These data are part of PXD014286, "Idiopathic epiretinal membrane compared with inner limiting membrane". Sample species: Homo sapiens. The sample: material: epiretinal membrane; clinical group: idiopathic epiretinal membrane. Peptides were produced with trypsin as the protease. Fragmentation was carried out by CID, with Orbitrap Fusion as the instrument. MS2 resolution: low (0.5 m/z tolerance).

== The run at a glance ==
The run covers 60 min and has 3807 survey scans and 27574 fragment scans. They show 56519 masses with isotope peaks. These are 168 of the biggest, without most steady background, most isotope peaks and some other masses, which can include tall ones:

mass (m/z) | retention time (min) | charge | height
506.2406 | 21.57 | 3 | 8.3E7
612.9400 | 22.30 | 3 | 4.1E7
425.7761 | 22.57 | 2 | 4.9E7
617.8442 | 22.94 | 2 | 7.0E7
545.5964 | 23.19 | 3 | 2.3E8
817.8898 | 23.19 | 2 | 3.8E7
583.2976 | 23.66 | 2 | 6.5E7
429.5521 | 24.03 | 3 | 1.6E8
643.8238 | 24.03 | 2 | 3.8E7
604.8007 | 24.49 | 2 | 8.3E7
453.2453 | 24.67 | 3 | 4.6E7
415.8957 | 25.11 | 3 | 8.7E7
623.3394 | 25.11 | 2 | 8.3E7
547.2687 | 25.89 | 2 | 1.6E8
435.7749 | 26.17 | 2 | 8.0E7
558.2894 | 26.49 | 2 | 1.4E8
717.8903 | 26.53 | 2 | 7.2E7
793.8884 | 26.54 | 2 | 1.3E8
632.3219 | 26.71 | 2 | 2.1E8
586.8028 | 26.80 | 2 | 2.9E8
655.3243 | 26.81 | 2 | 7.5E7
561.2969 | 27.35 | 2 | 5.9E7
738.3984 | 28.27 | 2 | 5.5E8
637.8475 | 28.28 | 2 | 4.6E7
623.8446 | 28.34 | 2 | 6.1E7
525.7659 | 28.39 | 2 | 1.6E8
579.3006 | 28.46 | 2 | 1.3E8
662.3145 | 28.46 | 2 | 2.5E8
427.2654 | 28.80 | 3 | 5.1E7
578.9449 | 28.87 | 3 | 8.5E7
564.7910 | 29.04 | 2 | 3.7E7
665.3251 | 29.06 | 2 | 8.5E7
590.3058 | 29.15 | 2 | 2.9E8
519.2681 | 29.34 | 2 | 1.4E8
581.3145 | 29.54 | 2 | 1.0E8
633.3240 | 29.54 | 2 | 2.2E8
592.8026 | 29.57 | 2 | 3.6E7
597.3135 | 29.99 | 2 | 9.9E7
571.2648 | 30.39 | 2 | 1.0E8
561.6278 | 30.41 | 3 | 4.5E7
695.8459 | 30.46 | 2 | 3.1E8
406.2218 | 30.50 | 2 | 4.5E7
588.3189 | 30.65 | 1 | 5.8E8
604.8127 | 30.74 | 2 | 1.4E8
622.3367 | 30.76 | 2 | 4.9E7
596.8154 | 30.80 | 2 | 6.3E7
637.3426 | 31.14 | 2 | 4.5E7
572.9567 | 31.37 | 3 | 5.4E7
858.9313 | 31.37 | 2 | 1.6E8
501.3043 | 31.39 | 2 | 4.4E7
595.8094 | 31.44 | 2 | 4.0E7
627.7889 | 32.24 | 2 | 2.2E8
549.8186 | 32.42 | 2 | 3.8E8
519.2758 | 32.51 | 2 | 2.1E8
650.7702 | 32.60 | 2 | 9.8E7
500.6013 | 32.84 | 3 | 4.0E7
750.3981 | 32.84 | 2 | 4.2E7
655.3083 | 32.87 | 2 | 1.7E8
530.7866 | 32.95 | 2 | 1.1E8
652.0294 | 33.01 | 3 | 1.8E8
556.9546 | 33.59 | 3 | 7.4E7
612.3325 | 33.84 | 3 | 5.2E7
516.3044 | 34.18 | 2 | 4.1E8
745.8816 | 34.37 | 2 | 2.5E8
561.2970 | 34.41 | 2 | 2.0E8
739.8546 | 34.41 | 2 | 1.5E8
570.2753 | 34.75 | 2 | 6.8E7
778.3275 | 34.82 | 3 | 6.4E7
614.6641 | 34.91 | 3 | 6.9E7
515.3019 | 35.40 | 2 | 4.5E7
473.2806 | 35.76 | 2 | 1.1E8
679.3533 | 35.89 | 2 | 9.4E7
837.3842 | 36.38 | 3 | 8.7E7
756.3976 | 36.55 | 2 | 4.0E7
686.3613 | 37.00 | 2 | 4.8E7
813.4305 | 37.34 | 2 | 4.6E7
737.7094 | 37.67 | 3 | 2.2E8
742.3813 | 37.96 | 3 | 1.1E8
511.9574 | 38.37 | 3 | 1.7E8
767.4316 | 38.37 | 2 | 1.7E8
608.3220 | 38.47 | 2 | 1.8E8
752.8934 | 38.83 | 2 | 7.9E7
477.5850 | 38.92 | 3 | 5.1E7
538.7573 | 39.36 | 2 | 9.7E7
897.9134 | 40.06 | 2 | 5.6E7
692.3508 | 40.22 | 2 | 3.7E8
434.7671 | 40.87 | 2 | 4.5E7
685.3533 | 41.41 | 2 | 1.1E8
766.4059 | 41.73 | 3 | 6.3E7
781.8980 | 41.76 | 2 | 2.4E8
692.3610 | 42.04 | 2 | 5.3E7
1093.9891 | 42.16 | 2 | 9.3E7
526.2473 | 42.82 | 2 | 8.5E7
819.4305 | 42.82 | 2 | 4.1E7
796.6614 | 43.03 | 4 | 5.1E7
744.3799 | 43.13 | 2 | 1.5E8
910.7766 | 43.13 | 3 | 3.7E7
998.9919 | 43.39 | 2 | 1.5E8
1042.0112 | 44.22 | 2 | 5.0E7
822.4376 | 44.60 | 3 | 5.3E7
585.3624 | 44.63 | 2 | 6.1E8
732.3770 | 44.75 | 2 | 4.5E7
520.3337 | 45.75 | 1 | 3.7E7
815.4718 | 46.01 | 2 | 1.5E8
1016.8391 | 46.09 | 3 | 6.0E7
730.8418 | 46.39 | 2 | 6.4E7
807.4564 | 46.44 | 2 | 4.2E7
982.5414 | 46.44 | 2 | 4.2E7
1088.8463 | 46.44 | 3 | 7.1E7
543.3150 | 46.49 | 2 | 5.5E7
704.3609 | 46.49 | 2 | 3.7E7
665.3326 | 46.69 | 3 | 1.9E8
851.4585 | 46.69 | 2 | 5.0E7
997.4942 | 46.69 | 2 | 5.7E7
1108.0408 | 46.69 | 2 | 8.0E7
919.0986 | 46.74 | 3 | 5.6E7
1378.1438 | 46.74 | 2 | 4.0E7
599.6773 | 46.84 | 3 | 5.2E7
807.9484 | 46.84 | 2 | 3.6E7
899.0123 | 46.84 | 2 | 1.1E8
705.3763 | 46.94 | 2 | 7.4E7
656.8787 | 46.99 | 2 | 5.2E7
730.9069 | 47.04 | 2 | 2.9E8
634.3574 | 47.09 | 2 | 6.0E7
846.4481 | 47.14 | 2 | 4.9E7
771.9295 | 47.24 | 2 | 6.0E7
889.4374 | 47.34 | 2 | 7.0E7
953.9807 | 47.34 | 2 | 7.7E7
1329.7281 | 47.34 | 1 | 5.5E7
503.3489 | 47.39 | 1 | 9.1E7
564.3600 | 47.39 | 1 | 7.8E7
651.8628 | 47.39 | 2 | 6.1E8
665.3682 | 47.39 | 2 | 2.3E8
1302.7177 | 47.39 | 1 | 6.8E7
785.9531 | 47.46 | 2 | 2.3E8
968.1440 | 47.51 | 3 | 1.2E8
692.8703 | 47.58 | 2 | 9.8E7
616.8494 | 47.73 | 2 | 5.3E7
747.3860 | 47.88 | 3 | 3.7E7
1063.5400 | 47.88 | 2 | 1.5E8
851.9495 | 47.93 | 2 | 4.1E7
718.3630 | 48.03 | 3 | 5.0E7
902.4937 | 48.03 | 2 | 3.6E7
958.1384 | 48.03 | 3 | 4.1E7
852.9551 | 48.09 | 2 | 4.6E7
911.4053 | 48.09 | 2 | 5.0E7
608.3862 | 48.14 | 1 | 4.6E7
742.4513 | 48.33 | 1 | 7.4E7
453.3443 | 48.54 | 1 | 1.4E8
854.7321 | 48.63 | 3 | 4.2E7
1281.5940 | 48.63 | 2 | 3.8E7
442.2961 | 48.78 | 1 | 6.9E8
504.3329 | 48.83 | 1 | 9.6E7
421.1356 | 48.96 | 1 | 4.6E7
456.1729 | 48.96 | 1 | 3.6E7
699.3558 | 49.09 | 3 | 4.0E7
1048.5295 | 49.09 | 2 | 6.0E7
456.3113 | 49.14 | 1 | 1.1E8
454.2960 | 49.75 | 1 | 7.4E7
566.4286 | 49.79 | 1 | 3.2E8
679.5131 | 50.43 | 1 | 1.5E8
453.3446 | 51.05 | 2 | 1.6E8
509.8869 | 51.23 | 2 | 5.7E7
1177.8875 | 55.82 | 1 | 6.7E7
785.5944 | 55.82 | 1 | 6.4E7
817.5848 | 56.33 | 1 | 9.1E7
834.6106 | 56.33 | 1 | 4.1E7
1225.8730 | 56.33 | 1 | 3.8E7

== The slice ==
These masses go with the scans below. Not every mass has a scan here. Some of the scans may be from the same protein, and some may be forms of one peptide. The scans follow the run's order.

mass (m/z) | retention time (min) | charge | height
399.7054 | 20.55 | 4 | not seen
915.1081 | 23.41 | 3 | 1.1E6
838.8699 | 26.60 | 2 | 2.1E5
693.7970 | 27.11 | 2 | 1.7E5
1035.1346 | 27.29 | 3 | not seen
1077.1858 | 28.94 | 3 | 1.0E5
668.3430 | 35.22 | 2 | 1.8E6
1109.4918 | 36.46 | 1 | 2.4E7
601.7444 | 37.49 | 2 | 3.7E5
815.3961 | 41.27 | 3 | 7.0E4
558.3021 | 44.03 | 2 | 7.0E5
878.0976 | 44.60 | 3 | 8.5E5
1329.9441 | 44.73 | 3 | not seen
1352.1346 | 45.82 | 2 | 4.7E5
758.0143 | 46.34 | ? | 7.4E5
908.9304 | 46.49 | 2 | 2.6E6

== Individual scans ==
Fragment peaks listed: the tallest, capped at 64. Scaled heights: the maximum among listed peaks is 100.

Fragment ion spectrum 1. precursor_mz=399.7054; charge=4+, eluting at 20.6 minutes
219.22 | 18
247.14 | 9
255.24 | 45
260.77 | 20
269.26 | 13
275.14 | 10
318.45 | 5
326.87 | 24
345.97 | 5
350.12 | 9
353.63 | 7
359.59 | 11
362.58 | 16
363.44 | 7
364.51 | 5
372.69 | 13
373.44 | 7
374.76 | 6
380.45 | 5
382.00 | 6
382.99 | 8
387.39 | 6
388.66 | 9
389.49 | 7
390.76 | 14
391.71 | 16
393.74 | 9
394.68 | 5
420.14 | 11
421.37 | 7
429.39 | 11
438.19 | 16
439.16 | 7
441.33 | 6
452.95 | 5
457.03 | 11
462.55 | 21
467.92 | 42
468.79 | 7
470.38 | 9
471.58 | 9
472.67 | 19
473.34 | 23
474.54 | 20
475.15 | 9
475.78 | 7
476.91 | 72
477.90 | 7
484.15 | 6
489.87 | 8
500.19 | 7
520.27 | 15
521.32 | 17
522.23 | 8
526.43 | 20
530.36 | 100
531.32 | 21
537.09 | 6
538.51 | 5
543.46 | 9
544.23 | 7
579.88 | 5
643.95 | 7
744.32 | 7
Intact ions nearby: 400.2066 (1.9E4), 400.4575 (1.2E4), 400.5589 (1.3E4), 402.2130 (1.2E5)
Labelled peaks:
520.27	y4
744.32	y6
372.69	y6^2
429.39	y7^2
472.67	y8^2
530.36	y9^2
579.88	y10^2
275.14	b2
438.19	b3
269.26	b4^2
326.87	b5^2
470.38	b8^2
643.95	b11^2
247.14	a2 or b6^3
420.14	b3-18 or y7-18^2
Leading candidate: HHYVDSISHPLYK (0.99)
Source protein: Norrin (NDP, Q00604)

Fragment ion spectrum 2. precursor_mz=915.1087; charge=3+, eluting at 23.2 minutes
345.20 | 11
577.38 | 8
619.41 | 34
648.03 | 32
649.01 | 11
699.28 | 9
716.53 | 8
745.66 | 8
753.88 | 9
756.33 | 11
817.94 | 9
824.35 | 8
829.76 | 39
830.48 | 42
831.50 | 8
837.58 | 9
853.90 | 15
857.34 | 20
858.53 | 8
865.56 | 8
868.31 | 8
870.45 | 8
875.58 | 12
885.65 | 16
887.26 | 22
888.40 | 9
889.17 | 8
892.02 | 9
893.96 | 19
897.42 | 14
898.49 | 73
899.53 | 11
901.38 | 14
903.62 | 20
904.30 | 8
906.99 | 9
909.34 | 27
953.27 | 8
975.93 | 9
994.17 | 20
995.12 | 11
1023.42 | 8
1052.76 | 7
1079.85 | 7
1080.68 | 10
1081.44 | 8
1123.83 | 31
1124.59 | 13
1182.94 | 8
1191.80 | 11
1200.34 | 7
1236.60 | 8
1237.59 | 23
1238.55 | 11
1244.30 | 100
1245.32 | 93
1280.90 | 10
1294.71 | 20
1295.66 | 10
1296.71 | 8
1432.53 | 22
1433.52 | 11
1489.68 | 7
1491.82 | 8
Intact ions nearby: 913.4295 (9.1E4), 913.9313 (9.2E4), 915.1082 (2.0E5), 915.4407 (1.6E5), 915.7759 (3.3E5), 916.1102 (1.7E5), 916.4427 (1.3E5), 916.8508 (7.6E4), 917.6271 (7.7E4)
Labelled peaks:
345.20	y3
699.28	y7
756.33	y8
857.34	y9
1237.59	y13
619.41	y13^2
1294.71	y14
648.03	y14^2
994.17	y21^2
1079.85	y23^2
1123.83	y24^2
1244.30	y27^2
829.76	y27^3
753.88	b17^2
1023.42	b23^2
1200.34	b27^2
906.99	y20-18^2
1236.60	b14-17
716.53	b16-18^2
1489.68	b17-17
887.26	b20^2 or y19^2
909.34	precursor-18^3
858.53	y9 M+1
1238.55	y13 M+1
1295.66	y14 M+1
Leading candidate: QGAP[+15.9949]GASGDRGP[+15.9949]P[+15.9949]GPVGPP[+15.9949]GLTGPAGEP[+15.9949]GR (0.20); QGAP[+15.9949]GASGDRGP[+15.9949]P[+15.9949]GPVGP[+15.9949]PGLTGPAGEP[+15.9949]GR (0.20)
Localization is not certain.
Source protein: Collagen alpha-1(II) chain (COL2A1, P02458), if the peptide is right

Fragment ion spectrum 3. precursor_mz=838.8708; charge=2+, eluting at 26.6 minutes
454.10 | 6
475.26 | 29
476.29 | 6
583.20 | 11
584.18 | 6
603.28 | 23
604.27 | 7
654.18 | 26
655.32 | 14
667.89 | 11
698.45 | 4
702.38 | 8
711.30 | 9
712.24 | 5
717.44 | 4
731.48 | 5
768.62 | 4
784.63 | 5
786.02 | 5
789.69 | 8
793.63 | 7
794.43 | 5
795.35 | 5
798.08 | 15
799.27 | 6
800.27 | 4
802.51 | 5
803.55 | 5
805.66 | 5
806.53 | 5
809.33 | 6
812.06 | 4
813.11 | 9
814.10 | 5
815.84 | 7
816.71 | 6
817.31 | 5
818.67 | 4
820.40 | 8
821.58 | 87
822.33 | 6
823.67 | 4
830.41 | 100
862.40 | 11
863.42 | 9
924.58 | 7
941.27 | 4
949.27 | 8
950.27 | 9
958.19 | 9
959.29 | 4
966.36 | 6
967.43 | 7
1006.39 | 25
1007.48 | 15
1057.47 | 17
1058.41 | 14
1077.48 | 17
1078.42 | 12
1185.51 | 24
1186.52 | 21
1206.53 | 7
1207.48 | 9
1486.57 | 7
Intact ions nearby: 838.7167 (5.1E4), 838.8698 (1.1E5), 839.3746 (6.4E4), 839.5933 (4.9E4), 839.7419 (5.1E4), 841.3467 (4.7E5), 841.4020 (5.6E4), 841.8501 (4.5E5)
Labelled peaks:
475.26	y4
603.28	y5
702.38	y6
862.40	y7
1006.39	y9
1077.48	y10
1206.53	y11
667.89	y12^2
717.44	y13^2
454.10	b4-17
583.20	b5-17
654.18	b6-17
711.30	b7-17
1057.47	b10-17
1185.51	b11-17
476.29	y4 M+1
604.27	y5 M+1
655.32	b6-17 M+1
712.24	b7-17 M+1
1007.48	y9 M+1
1058.41	b10-17 M+1
1078.42	y10 M+1
1186.52	b11-17 M+1
Leading candidate: QDVQEAGSC[+57.0215]VQDGQR (0.99)
Source protein: Collagen alpha-1(II) chain (COL2A1, P02458)

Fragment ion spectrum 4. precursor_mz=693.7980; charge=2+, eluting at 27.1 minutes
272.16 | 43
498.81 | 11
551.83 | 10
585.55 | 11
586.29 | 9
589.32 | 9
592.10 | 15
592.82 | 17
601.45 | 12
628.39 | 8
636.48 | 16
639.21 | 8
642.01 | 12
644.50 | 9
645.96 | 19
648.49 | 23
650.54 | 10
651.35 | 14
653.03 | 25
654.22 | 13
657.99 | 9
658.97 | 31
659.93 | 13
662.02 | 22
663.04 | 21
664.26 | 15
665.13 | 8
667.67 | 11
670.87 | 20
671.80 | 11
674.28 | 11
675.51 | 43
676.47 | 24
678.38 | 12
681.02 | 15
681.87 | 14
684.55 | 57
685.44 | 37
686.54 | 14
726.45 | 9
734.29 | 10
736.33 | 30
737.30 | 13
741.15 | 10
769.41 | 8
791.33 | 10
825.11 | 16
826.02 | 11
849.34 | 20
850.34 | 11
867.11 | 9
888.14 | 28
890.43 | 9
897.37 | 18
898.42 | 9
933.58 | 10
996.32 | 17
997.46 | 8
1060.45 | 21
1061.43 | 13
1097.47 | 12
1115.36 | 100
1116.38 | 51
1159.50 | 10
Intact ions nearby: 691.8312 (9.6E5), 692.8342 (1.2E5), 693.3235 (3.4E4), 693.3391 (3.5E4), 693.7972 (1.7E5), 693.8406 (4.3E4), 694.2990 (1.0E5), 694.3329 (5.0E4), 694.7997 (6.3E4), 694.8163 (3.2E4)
Labelled peaks:
272.16	y2
589.32	y5
736.33	y6
849.34	y7
996.32	y8
498.81	y8^2
651.35	b6
1115.36	b10
1097.47	b10-18
684.55	precursor-18^2
737.30	y6 M+1
850.34	y7 M+1
997.46	y8 M+1
1116.38	b10 M+1
Leading candidate: TDSSFIM[+15.9949]DSDPR (0.99)
Source protein: Norrin (NDP, Q00604)

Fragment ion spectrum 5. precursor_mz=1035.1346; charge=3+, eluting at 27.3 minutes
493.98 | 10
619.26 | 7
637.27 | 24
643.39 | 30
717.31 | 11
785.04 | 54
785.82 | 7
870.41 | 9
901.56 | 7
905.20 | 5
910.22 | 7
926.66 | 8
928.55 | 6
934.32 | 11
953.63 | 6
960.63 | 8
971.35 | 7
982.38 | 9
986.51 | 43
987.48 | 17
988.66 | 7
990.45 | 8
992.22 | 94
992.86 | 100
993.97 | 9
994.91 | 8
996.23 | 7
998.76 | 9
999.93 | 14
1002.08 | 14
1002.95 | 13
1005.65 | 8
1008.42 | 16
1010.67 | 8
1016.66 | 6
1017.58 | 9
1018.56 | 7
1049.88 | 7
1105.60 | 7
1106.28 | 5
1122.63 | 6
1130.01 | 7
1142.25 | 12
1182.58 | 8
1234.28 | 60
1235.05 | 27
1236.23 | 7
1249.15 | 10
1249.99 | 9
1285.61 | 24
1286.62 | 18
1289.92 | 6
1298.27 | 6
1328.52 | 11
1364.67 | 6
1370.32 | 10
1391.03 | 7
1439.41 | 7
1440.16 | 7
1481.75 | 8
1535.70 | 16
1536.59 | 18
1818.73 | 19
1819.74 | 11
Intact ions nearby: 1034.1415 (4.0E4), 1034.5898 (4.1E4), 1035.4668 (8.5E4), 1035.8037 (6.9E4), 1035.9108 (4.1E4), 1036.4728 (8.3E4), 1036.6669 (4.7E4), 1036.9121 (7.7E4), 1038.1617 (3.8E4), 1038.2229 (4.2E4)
Labelled peaks:
717.31	y7
986.51	y10
493.98	y10^2
1285.61	y13
643.39	y13^2
785.04	y16^2
870.41	y18^2
934.32	y19^2
1008.42	y20^2
1234.28	y25^2
1298.27	y27^2
637.27	b8
1364.67	b15
1535.70	b17
1818.73	b20
619.26	b8-18
987.48	y10 M+1
1286.62	y13 M+1
1536.59	b17 M+1
1819.74	b20 M+1
Leading candidate: GP[+15.9949]P[+15.9949]GPAGAP[+15.9949]GPQGFQGNPGEP[+15.9949]GEP[+15.9949]GVSGPM[+15.9949]GPR (0.10); GPP[+15.9949]GP[+15.9949]AGAP[+15.9949]GPQGFQGNPGEP[+15.9949]GEP[+15.9949]GVSGPM[+15.9949]GPR (0.10); GP[+15.9949]P[+15.9949]GPAGAP[+15.9949]GPQGFQGNPGEP[+15.9949]GEP[+15.9949]GVSGP[+15.9949]MGPR (0.05); GP[+15.9949]P[+15.9949]GPAGAP[+15.9949]GPQGFQGNPGEP[+15.9949]GEP[+15.9949]GVSGPMGP[+15.9949]R (0.05)
Localization is not certain.
Source protein: Collagen alpha-1(II) chain (COL2A1, P02458), if the peptide is right

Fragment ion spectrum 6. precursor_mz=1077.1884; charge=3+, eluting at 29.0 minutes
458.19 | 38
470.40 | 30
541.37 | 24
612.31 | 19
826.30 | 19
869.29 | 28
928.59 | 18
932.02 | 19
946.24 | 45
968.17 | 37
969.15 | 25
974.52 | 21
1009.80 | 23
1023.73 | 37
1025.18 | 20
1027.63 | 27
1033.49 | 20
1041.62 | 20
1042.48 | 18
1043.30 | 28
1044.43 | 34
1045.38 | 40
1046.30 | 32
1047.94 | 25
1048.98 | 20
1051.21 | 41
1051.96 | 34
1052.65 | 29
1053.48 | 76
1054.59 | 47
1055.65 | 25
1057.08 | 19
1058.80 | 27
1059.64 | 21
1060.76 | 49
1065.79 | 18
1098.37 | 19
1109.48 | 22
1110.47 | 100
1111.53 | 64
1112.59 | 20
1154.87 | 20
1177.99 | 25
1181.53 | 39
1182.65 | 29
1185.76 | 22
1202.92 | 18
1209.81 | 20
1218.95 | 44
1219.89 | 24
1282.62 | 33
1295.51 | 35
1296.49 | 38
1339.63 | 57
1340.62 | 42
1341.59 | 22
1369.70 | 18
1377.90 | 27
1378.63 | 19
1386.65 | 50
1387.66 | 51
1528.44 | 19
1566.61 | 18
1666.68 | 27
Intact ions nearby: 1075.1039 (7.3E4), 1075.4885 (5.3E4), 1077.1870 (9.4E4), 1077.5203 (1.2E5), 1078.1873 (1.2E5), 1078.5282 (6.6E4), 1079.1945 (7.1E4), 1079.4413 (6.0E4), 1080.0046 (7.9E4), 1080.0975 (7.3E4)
Labelled peaks:
458.19	y4
869.29	y9
1053.48	y11
1110.47	y12
1181.53	y13
1282.62	y14
1339.63	y15
1566.61	y18
968.17	y22^2
1109.48	b12
1295.51	b14
946.24	b21^2
974.52	b22^2
1025.18	b23^2
1209.81	b28^2
1386.65	b32^2
1528.44	b35^2
1060.76	b24^2 or y24^2
1054.59	y11 M+1
1111.53	y12 M+1
1182.65	y13 M+1
1340.62	y15 M+1
Leading candidate: GP[+15.9949]SGP[+15.9949]P[+15.9949]GPDGNKGEP[+15.9949]GVVGAVGTAGPSGPSGLPGER (0.15); GPSGP[+15.9949]P[+15.9949]GP[+15.9949]DGNKGEP[+15.9949]GVVGAVGTAGPSGPSGLPGER (0.15); GP[+15.9949]SGPP[+15.9949]GP[+15.9949]DGNKGEP[+15.9949]GVVGAVGTAGPSGPSGLPGER (0.10)
Localization is not certain.
Source protein: Collagen alpha-2(I) chain (COL1A2, P08123), if the peptide is right

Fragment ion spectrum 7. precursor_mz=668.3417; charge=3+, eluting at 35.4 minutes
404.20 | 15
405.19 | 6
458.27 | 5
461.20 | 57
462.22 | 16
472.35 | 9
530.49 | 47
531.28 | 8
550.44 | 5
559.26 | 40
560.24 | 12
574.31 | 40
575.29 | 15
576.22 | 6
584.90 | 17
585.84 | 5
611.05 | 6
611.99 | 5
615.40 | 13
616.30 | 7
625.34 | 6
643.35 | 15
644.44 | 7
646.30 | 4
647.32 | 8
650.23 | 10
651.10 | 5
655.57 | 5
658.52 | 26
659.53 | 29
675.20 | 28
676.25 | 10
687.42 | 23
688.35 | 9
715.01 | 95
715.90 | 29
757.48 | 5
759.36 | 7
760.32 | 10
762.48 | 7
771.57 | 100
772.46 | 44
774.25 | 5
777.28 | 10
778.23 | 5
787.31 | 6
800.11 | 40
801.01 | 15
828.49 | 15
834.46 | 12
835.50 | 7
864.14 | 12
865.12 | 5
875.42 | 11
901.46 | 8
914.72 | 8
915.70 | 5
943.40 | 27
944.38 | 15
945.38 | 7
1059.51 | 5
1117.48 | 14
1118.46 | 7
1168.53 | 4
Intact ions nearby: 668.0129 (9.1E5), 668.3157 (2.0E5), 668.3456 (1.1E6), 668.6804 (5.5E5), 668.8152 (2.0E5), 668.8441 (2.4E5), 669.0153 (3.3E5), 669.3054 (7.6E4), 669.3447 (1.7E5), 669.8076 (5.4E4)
Labelled peaks:
404.20	y4
461.20	y5
574.31	y6
687.42	y7
834.46	y8
1059.51	y10
530.49	y10^2
760.32	y14^2
875.42	y16^2
757.48	b6
943.40	b8
472.35	b8^2
1168.53	b10
584.90	b10^2
658.52	b11^2
715.01	b12^2
771.57	b13^2
800.11	b14^2
864.14	b16^2
828.49	b15^2 or b7
914.72	b17^2 or y17-18^2
405.19	y4 M+1
462.22	y5 M+1
575.29	y6 M+1
688.35	y7 M+1
835.50	y8 M+1
944.38	b8 M+1
Leading candidate: RPTEIC[+57.0215]ADPQFIIGGATR via the M+1 peak (0.80); RPTEIC[+57.0215]ADPQ[+0.9840]FIIGGATR (0.05)
The 1 Da shift has two readings: isotope or deamidation.
Source protein: Calpain-2 catalytic subunit (CAPN2, P17655)

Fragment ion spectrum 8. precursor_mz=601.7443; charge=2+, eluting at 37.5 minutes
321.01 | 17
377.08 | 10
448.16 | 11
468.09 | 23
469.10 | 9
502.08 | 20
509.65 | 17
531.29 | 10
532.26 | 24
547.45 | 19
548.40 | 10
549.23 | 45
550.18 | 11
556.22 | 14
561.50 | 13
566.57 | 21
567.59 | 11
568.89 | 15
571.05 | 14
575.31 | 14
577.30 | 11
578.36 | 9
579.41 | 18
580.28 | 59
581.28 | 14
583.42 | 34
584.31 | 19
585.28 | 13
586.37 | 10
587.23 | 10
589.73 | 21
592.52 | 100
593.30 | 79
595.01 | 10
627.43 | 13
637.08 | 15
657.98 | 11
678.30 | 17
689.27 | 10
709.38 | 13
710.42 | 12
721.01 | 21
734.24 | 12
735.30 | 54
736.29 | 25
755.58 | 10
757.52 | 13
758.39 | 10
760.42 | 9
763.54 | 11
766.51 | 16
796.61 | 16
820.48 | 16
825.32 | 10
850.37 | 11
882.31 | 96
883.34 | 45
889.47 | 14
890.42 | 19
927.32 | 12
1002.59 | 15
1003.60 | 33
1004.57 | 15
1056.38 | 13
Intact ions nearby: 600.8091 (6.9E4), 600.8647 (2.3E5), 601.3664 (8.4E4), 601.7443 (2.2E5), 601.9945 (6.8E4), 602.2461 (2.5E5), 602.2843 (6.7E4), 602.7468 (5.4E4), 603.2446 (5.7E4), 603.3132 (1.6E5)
Labelled peaks:
549.23	y4
735.30	y5
882.31	y6
321.01	b2
468.09	b3
927.32	b6
1056.38	b7
592.52	precursor-18^2
469.10	b3 M+1
550.18	y4 M+1
736.29	y5 M+1
883.34	y6 M+1
Leading candidate: C[+57.0215]C[+57.0215]FWC[+57.0215]LEK (0.99)
Source protein: Choline transporter-like protein 2 (SLC44A2, Q8IWA5)

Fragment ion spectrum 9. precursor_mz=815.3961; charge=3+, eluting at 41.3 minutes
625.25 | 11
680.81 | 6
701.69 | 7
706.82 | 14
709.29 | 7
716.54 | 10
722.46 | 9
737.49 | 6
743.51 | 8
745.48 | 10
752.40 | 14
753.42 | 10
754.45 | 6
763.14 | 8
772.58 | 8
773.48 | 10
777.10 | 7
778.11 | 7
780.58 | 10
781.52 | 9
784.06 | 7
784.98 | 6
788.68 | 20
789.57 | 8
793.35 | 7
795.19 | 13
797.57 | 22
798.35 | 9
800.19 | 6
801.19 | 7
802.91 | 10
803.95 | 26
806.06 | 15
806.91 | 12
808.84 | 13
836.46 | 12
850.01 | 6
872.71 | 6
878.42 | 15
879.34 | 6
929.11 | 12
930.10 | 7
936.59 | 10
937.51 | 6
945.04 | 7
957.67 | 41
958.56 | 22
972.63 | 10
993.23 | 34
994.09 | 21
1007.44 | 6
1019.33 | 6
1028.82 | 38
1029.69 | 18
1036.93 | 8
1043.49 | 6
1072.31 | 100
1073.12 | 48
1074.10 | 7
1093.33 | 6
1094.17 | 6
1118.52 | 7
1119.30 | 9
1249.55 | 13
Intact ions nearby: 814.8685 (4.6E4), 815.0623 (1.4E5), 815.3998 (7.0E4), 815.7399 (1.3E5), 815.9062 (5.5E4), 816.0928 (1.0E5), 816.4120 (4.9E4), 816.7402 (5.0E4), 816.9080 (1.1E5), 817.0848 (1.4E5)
Labelled peaks:
716.54	y6
763.14	y13^2
929.11	y16^2
957.67	y17^2
993.23	y18^2
1028.82	y19^2
1072.31	y20^2
773.48	b8
836.46	y14^2 or y7-17
Leading candidate: N[+0.9840]WSAAGNAFC[+57.0215]QAAQLHLQLQSK (0.30); NWSAAGN[+0.9840]AFC[+57.0215]QAAQLHLQLQSK (0.10)
Localization is not certain.
Source protein: Alpha-soluble NSF attachment protein (NAPA, P54920), if the peptide is right

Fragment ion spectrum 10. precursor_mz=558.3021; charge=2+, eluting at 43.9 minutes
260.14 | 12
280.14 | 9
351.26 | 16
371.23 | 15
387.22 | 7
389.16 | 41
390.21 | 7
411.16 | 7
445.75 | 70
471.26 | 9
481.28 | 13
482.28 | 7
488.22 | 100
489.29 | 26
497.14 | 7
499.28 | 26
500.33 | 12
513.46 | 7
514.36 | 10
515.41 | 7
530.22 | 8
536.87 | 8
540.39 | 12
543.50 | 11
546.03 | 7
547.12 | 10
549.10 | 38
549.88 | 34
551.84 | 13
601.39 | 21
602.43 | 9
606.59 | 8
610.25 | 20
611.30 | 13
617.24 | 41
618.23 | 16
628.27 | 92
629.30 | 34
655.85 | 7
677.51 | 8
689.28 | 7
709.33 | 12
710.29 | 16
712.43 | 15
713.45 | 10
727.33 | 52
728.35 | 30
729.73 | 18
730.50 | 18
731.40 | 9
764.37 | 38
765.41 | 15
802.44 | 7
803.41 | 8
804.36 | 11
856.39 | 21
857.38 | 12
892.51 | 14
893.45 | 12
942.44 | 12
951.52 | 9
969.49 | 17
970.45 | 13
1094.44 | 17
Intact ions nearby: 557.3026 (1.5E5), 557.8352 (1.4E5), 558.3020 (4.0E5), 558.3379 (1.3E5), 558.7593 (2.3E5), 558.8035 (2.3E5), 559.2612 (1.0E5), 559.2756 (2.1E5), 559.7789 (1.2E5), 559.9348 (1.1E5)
Labelled peaks:
260.14	y2
389.16	y3
488.22	y4
617.24	y5
499.28	b5
628.27	b6
727.33	b7
856.39	b8
969.49	b9
481.28	b5-18
610.25	b6-18
709.33	b7-18
710.29	b7-17
951.52	b9-18
471.26	a5 or y4-17
549.10	precursor-18^2
390.21	y3 M+1
489.29	y4 M+1
618.23	y5 M+1
629.30	b6 M+1
728.35	b7 M+1
857.38	b8 M+1
970.45	b9 M+1
Leading candidate: TVNALEVELQ (0.99)

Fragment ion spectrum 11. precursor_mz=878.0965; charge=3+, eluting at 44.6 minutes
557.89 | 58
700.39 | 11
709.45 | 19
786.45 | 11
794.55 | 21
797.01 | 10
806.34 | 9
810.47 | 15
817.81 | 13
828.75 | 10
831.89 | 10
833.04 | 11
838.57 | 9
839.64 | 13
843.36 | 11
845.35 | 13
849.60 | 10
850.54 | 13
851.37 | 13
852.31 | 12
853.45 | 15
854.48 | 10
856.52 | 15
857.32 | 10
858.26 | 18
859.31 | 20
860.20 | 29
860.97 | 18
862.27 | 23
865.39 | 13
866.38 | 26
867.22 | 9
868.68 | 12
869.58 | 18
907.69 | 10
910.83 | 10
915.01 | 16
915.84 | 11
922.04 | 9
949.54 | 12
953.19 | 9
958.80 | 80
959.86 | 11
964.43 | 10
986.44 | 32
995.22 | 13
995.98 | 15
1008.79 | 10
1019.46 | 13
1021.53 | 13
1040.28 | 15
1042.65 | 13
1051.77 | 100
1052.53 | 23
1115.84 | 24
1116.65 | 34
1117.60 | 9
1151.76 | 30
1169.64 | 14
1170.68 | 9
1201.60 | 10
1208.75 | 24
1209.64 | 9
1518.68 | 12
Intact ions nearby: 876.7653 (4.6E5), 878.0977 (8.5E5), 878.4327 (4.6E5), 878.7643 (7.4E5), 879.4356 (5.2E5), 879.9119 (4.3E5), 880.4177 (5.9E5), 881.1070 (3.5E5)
Labelled peaks:
557.89	y9^2
794.55	y14^2
958.80	y17^2
1051.77	y18^2
1151.76	y20^2
1208.75	y21^2
806.34	y21^3
1518.68	b14
700.39	y12^2 or b6-17
Leading candidate: TDNAEWSIQGMTALPPDIERPYK (0.90)
Source protein: DBH-like monooxygenase protein 1 (MOXD1, Q6UVY6)

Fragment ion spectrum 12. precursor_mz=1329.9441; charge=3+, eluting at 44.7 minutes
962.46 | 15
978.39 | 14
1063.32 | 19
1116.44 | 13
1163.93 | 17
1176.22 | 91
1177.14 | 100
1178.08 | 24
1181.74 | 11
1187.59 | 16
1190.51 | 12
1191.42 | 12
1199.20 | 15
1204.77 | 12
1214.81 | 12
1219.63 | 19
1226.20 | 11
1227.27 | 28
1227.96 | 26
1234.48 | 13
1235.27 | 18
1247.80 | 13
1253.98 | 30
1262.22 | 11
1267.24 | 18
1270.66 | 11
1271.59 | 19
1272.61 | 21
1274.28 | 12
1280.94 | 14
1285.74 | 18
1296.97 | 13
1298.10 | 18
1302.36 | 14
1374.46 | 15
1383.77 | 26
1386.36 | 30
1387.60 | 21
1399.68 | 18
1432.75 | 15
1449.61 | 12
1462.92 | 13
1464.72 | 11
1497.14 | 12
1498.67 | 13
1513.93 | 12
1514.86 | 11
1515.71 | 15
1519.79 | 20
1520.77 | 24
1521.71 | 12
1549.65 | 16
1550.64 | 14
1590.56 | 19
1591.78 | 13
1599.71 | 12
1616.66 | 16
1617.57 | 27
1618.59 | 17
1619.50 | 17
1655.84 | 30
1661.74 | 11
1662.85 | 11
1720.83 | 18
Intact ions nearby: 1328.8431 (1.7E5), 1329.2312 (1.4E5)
Labelled peaks:
962.46	y8
1063.32	y9
1191.42	y10
1590.56	y14
1661.74	y15
1176.22	y21^2
1219.63	y22^2
1253.98	y33^3
1549.65	b13
1199.20	b21^2
1234.48	b22^2
1550.64	b13 M+1
1662.85	y15 M+1
Leading candidate: LDPQLQLHC[+57.0215]SDEISSLC[+57.0215]AEEAAAQEQTGQVEEC[+57.0215]LK via the M+1 peak (0.80)
Source protein: Golgi apparatus protein 1 (GLG1, Q92896), if the peptide is right

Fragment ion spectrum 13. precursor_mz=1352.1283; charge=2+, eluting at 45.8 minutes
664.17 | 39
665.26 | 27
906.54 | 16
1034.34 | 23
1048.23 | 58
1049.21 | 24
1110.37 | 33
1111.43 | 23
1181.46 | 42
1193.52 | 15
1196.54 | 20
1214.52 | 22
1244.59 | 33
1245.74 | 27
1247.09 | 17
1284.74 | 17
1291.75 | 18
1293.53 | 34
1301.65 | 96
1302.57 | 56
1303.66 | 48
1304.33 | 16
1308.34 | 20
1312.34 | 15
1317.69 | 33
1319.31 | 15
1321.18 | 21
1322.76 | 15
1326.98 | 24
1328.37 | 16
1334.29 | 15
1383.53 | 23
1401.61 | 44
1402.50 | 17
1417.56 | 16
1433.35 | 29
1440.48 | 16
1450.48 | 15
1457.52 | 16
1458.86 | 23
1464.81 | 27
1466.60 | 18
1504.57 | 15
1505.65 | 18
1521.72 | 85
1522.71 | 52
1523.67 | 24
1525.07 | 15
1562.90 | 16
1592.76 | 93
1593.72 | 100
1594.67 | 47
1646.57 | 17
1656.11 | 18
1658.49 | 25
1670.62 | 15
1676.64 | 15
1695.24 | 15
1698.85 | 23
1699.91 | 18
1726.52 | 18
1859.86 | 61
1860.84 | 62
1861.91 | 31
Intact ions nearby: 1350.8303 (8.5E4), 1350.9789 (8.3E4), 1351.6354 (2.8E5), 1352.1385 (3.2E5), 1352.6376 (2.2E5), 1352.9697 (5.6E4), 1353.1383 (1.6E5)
Labelled peaks:
664.17	y5
1302.57	y11
1522.71	y13
1593.72	y14
1860.84	y17
1110.37	b9
1181.46	b10
1401.61	b12
1505.65	y13-17
1383.53	b12-18
1440.48	b13-18
1111.43	b9 M+1
1303.66	y11 M+1
1402.50	b12 M+1
1523.67	y13 M+1
1594.67	y14 M+1
1861.91	y17 M+1
Leading candidate: YIYDQC[+57.0215]PAVAGYGPIEQ[+0.9840]LPDYNR (0.65); YIYDQC[+57.0215]PAVAGYGPIEQLPDYNR via the M+1 peak (0.10); YIYDQC[+57.0215]PAVAGYGPIEQLPDYN[+0.9840]R (0.10)
Source protein: Cytochrome b-c1 complex subunit 1, mitochondrial (UQCRC1, P31930)

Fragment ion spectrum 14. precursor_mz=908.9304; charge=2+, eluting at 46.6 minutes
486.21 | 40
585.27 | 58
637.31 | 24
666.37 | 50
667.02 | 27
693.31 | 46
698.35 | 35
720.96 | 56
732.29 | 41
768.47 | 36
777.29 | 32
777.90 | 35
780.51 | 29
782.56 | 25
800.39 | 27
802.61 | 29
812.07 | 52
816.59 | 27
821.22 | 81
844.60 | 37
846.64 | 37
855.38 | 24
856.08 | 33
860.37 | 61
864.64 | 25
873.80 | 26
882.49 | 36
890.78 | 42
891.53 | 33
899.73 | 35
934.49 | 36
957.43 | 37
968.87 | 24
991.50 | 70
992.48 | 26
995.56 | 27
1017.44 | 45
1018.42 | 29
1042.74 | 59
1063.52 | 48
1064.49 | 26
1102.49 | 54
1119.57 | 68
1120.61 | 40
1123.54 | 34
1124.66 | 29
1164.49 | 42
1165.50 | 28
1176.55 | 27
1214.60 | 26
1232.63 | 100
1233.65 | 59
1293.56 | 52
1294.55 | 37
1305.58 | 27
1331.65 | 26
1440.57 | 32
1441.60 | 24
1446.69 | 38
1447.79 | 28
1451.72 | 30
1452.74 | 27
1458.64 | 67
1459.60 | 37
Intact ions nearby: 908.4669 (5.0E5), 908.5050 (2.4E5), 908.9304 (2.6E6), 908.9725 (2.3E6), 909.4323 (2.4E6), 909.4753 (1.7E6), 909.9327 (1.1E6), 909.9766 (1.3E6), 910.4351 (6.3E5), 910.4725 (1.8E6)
Labelled peaks:
800.39	y7
844.60	y15^2
1017.44	b9
1164.49	b10
1293.56	b11
1440.57	b12
864.64	b15^2
899.73	precursor-18^2
1018.42	b9 M+1
1165.50	b10 M+1
1294.55	b11 M+1
1441.60	b12 M+1
Leading candidate: ELTEEKESAFEFLSSA (0.75)
Source protein: Malate dehydrogenase, cytoplasmic (MDH1, P40925), if the peptide is right

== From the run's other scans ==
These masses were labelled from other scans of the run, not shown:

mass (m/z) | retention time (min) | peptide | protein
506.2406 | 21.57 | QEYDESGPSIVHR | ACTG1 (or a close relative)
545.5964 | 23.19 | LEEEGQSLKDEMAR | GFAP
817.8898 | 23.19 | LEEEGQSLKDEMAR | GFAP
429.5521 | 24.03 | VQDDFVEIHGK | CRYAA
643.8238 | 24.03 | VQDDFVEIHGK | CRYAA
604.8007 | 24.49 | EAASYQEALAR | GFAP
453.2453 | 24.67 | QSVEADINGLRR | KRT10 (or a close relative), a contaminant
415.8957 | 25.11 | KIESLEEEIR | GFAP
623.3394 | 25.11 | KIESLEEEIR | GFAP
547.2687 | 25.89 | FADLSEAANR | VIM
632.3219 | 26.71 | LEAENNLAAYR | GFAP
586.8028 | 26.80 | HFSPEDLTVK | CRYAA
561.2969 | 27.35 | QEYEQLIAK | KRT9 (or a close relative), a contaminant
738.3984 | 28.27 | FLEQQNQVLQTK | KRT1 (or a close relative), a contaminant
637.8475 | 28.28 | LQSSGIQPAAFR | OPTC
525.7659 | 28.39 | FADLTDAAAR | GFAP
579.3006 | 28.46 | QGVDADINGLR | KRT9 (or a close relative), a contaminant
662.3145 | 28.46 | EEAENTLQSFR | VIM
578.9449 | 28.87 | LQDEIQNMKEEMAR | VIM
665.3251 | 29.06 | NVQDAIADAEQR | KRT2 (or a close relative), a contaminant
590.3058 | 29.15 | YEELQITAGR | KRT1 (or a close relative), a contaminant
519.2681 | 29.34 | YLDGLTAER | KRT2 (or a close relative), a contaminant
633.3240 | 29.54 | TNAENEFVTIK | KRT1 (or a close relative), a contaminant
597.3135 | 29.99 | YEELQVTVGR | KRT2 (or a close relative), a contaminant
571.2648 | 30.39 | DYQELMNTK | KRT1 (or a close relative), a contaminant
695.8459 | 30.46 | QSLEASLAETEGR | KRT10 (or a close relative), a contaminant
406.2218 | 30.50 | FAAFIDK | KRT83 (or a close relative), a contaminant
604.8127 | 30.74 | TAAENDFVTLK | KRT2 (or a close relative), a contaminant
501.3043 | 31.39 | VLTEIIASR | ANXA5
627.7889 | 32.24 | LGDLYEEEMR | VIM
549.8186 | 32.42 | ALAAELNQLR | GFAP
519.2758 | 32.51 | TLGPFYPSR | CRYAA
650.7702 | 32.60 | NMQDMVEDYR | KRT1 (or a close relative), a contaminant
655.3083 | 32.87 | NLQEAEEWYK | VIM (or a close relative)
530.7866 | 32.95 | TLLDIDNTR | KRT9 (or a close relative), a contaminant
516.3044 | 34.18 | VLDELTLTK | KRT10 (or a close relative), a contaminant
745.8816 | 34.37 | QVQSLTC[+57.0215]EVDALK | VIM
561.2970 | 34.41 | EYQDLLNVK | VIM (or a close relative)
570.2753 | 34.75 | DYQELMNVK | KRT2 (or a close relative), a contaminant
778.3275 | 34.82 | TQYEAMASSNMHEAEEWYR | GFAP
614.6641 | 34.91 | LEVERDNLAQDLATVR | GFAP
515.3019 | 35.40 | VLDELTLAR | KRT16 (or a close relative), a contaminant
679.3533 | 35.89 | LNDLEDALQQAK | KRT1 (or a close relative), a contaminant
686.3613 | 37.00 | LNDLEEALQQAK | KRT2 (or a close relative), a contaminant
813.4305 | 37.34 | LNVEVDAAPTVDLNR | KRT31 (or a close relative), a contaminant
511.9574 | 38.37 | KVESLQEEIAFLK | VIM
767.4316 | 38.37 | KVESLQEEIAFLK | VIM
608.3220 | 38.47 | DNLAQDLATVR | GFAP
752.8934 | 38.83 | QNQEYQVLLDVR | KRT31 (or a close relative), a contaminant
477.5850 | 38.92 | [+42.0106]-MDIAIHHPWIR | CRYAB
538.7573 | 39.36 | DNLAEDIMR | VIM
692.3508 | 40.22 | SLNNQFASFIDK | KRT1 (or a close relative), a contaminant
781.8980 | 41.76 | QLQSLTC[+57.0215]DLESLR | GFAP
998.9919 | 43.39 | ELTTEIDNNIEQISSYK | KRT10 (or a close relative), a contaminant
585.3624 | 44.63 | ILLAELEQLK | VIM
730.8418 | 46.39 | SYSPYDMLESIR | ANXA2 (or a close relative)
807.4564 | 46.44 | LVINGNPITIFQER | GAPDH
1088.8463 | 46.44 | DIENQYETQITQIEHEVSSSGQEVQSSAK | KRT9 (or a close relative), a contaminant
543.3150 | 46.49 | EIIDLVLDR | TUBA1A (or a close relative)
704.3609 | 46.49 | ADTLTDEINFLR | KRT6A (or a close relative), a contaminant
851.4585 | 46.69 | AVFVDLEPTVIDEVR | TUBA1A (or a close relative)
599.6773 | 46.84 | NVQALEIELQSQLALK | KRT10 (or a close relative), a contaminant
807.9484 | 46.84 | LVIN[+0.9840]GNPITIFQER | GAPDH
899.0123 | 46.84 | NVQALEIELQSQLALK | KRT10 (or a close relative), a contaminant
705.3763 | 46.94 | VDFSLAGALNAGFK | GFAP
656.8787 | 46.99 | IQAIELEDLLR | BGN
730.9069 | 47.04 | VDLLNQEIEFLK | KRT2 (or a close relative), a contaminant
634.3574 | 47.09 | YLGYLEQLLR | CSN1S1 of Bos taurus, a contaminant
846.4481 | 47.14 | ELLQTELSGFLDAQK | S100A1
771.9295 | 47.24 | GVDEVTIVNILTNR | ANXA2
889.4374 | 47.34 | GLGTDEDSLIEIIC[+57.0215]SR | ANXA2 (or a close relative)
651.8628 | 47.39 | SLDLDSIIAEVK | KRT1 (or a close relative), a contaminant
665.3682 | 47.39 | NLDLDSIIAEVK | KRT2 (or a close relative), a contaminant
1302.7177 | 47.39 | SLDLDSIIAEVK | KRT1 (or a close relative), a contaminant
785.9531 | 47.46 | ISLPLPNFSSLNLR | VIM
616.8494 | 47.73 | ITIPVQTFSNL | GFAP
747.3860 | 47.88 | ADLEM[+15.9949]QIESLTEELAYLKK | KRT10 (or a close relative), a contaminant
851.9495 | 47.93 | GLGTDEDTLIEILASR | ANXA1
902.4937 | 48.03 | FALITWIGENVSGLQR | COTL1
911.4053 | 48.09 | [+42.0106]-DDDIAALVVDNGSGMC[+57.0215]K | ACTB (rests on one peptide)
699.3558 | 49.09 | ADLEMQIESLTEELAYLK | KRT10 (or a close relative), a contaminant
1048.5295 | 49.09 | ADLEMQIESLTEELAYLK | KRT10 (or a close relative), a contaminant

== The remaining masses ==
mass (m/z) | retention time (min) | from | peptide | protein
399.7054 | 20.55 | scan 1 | HHYVDSISHPLYK | NDP
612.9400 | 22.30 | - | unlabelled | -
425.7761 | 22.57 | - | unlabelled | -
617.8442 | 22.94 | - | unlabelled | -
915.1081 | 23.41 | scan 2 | QGAP[+15.9949]GASGDRGP[+15.9949]P[+15.9949]GPVGPP[+15.9949]GLTGPAGEP[+15.9949]GR (only a guess) | COL2A1, if the peptide is right
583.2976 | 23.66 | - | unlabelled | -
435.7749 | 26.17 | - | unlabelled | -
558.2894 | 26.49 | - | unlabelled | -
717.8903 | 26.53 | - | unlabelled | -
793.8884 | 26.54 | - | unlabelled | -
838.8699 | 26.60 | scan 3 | QDVQEAGSC[+57.0215]VQDGQR | COL2A1
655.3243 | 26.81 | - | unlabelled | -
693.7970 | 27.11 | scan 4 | TDSSFIM[+15.9949]DSDPR | NDP
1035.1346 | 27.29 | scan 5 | GP[+15.9949]P[+15.9949]GPAGAP[+15.9949]GPQGFQGNPGEP[+15.9949]GEP[+15.9949]GVSGPM[+15.9949]GPR (only a guess) | COL2A1, if the peptide is right
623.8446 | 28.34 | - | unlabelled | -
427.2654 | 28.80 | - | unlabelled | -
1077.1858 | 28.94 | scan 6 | GP[+15.9949]SGP[+15.9949]P[+15.9949]GPDGNKGEP[+15.9949]GVVGAVGTAGPSGPSGLPGER (only a guess) | COL1A2, if the peptide is right
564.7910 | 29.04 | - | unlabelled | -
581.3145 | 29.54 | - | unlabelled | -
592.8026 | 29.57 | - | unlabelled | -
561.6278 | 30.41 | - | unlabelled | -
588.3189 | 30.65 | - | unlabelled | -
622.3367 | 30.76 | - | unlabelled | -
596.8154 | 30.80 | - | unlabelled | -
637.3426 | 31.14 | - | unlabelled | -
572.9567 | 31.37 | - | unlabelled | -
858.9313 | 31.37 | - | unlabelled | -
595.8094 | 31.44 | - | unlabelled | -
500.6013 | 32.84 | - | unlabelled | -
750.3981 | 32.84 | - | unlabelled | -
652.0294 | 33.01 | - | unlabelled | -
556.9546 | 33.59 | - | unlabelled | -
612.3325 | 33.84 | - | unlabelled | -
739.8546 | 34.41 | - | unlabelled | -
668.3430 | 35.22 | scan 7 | RPTEIC[+57.0215]ADPQFIIGGATR via the M+1 peak (uncertain) | CAPN2
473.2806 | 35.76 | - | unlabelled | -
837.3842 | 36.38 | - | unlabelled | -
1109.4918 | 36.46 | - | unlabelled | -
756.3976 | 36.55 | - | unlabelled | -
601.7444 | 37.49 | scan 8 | C[+57.0215]C[+57.0215]FWC[+57.0215]LEK | SLC44A2
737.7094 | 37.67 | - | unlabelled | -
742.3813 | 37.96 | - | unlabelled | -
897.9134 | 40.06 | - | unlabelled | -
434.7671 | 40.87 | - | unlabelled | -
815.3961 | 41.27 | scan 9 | N[+0.9840]WSAAGNAFC[+57.0215]QAAQLHLQLQSK (only a guess) | NAPA, if the peptide is right
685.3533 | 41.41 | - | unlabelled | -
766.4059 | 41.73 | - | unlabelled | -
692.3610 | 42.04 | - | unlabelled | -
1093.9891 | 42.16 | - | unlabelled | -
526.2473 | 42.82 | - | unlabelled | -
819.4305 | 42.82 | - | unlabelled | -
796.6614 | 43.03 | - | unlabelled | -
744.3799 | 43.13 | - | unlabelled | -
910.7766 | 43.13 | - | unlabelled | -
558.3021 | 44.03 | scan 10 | TVNALEVELQ | -
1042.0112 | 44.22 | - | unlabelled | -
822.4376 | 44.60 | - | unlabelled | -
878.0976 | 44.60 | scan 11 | TDNAEWSIQGMTALPPDIERPYK | MOXD1
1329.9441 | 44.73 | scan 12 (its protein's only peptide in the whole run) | LDPQLQLHC[+57.0215]SDEISSLC[+57.0215]AEEAAAQEQTGQVEEC[+57.0215]LK via the M+1 peak (uncertain) | GLG1, if the peptide is right (rests on one peptide)
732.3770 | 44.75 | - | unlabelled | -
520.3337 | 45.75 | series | probably an ethoxylated polymer, one of a series with steps of C2H4O | -
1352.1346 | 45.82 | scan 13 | YIYDQC[+57.0215]PAVAGYGPIEQ[+0.9840]LPDYNR (modification uncertain) | UQCRC1
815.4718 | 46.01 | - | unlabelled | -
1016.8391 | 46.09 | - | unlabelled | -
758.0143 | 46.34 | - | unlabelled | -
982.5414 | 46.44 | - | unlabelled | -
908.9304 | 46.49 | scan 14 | ELTEEKESAFEFLSSA (uncertain) | MDH1, if the peptide is right
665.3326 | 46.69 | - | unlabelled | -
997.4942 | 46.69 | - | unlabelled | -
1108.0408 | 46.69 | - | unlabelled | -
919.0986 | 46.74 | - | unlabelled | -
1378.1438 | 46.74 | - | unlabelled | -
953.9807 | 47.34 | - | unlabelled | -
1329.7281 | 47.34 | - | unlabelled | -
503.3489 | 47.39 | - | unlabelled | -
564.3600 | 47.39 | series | probably an ethoxylated polymer, one of a series with steps of C2H4O | -
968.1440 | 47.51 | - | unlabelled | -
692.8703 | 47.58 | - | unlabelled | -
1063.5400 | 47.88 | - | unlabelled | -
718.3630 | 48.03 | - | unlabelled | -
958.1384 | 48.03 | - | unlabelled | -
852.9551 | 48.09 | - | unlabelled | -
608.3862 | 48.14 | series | probably an ethoxylated polymer, one of a series with steps of C2H4O | -
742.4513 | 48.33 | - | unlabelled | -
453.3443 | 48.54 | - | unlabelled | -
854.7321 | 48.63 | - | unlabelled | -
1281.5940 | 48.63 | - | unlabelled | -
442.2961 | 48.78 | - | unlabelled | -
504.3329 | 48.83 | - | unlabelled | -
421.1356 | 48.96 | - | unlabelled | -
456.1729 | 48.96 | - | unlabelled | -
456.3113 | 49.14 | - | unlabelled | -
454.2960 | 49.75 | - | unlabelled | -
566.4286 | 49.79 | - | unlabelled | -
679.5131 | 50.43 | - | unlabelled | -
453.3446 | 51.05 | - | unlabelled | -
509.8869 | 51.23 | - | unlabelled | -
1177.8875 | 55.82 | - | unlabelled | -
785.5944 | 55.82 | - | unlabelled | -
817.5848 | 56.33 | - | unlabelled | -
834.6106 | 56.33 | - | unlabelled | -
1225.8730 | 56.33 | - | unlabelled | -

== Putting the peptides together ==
- Scans 1 and 4: 2 peptides of Norrin (NDP, Q00604). These scans cover residues 26-37 and 42-54 of its 133 residues.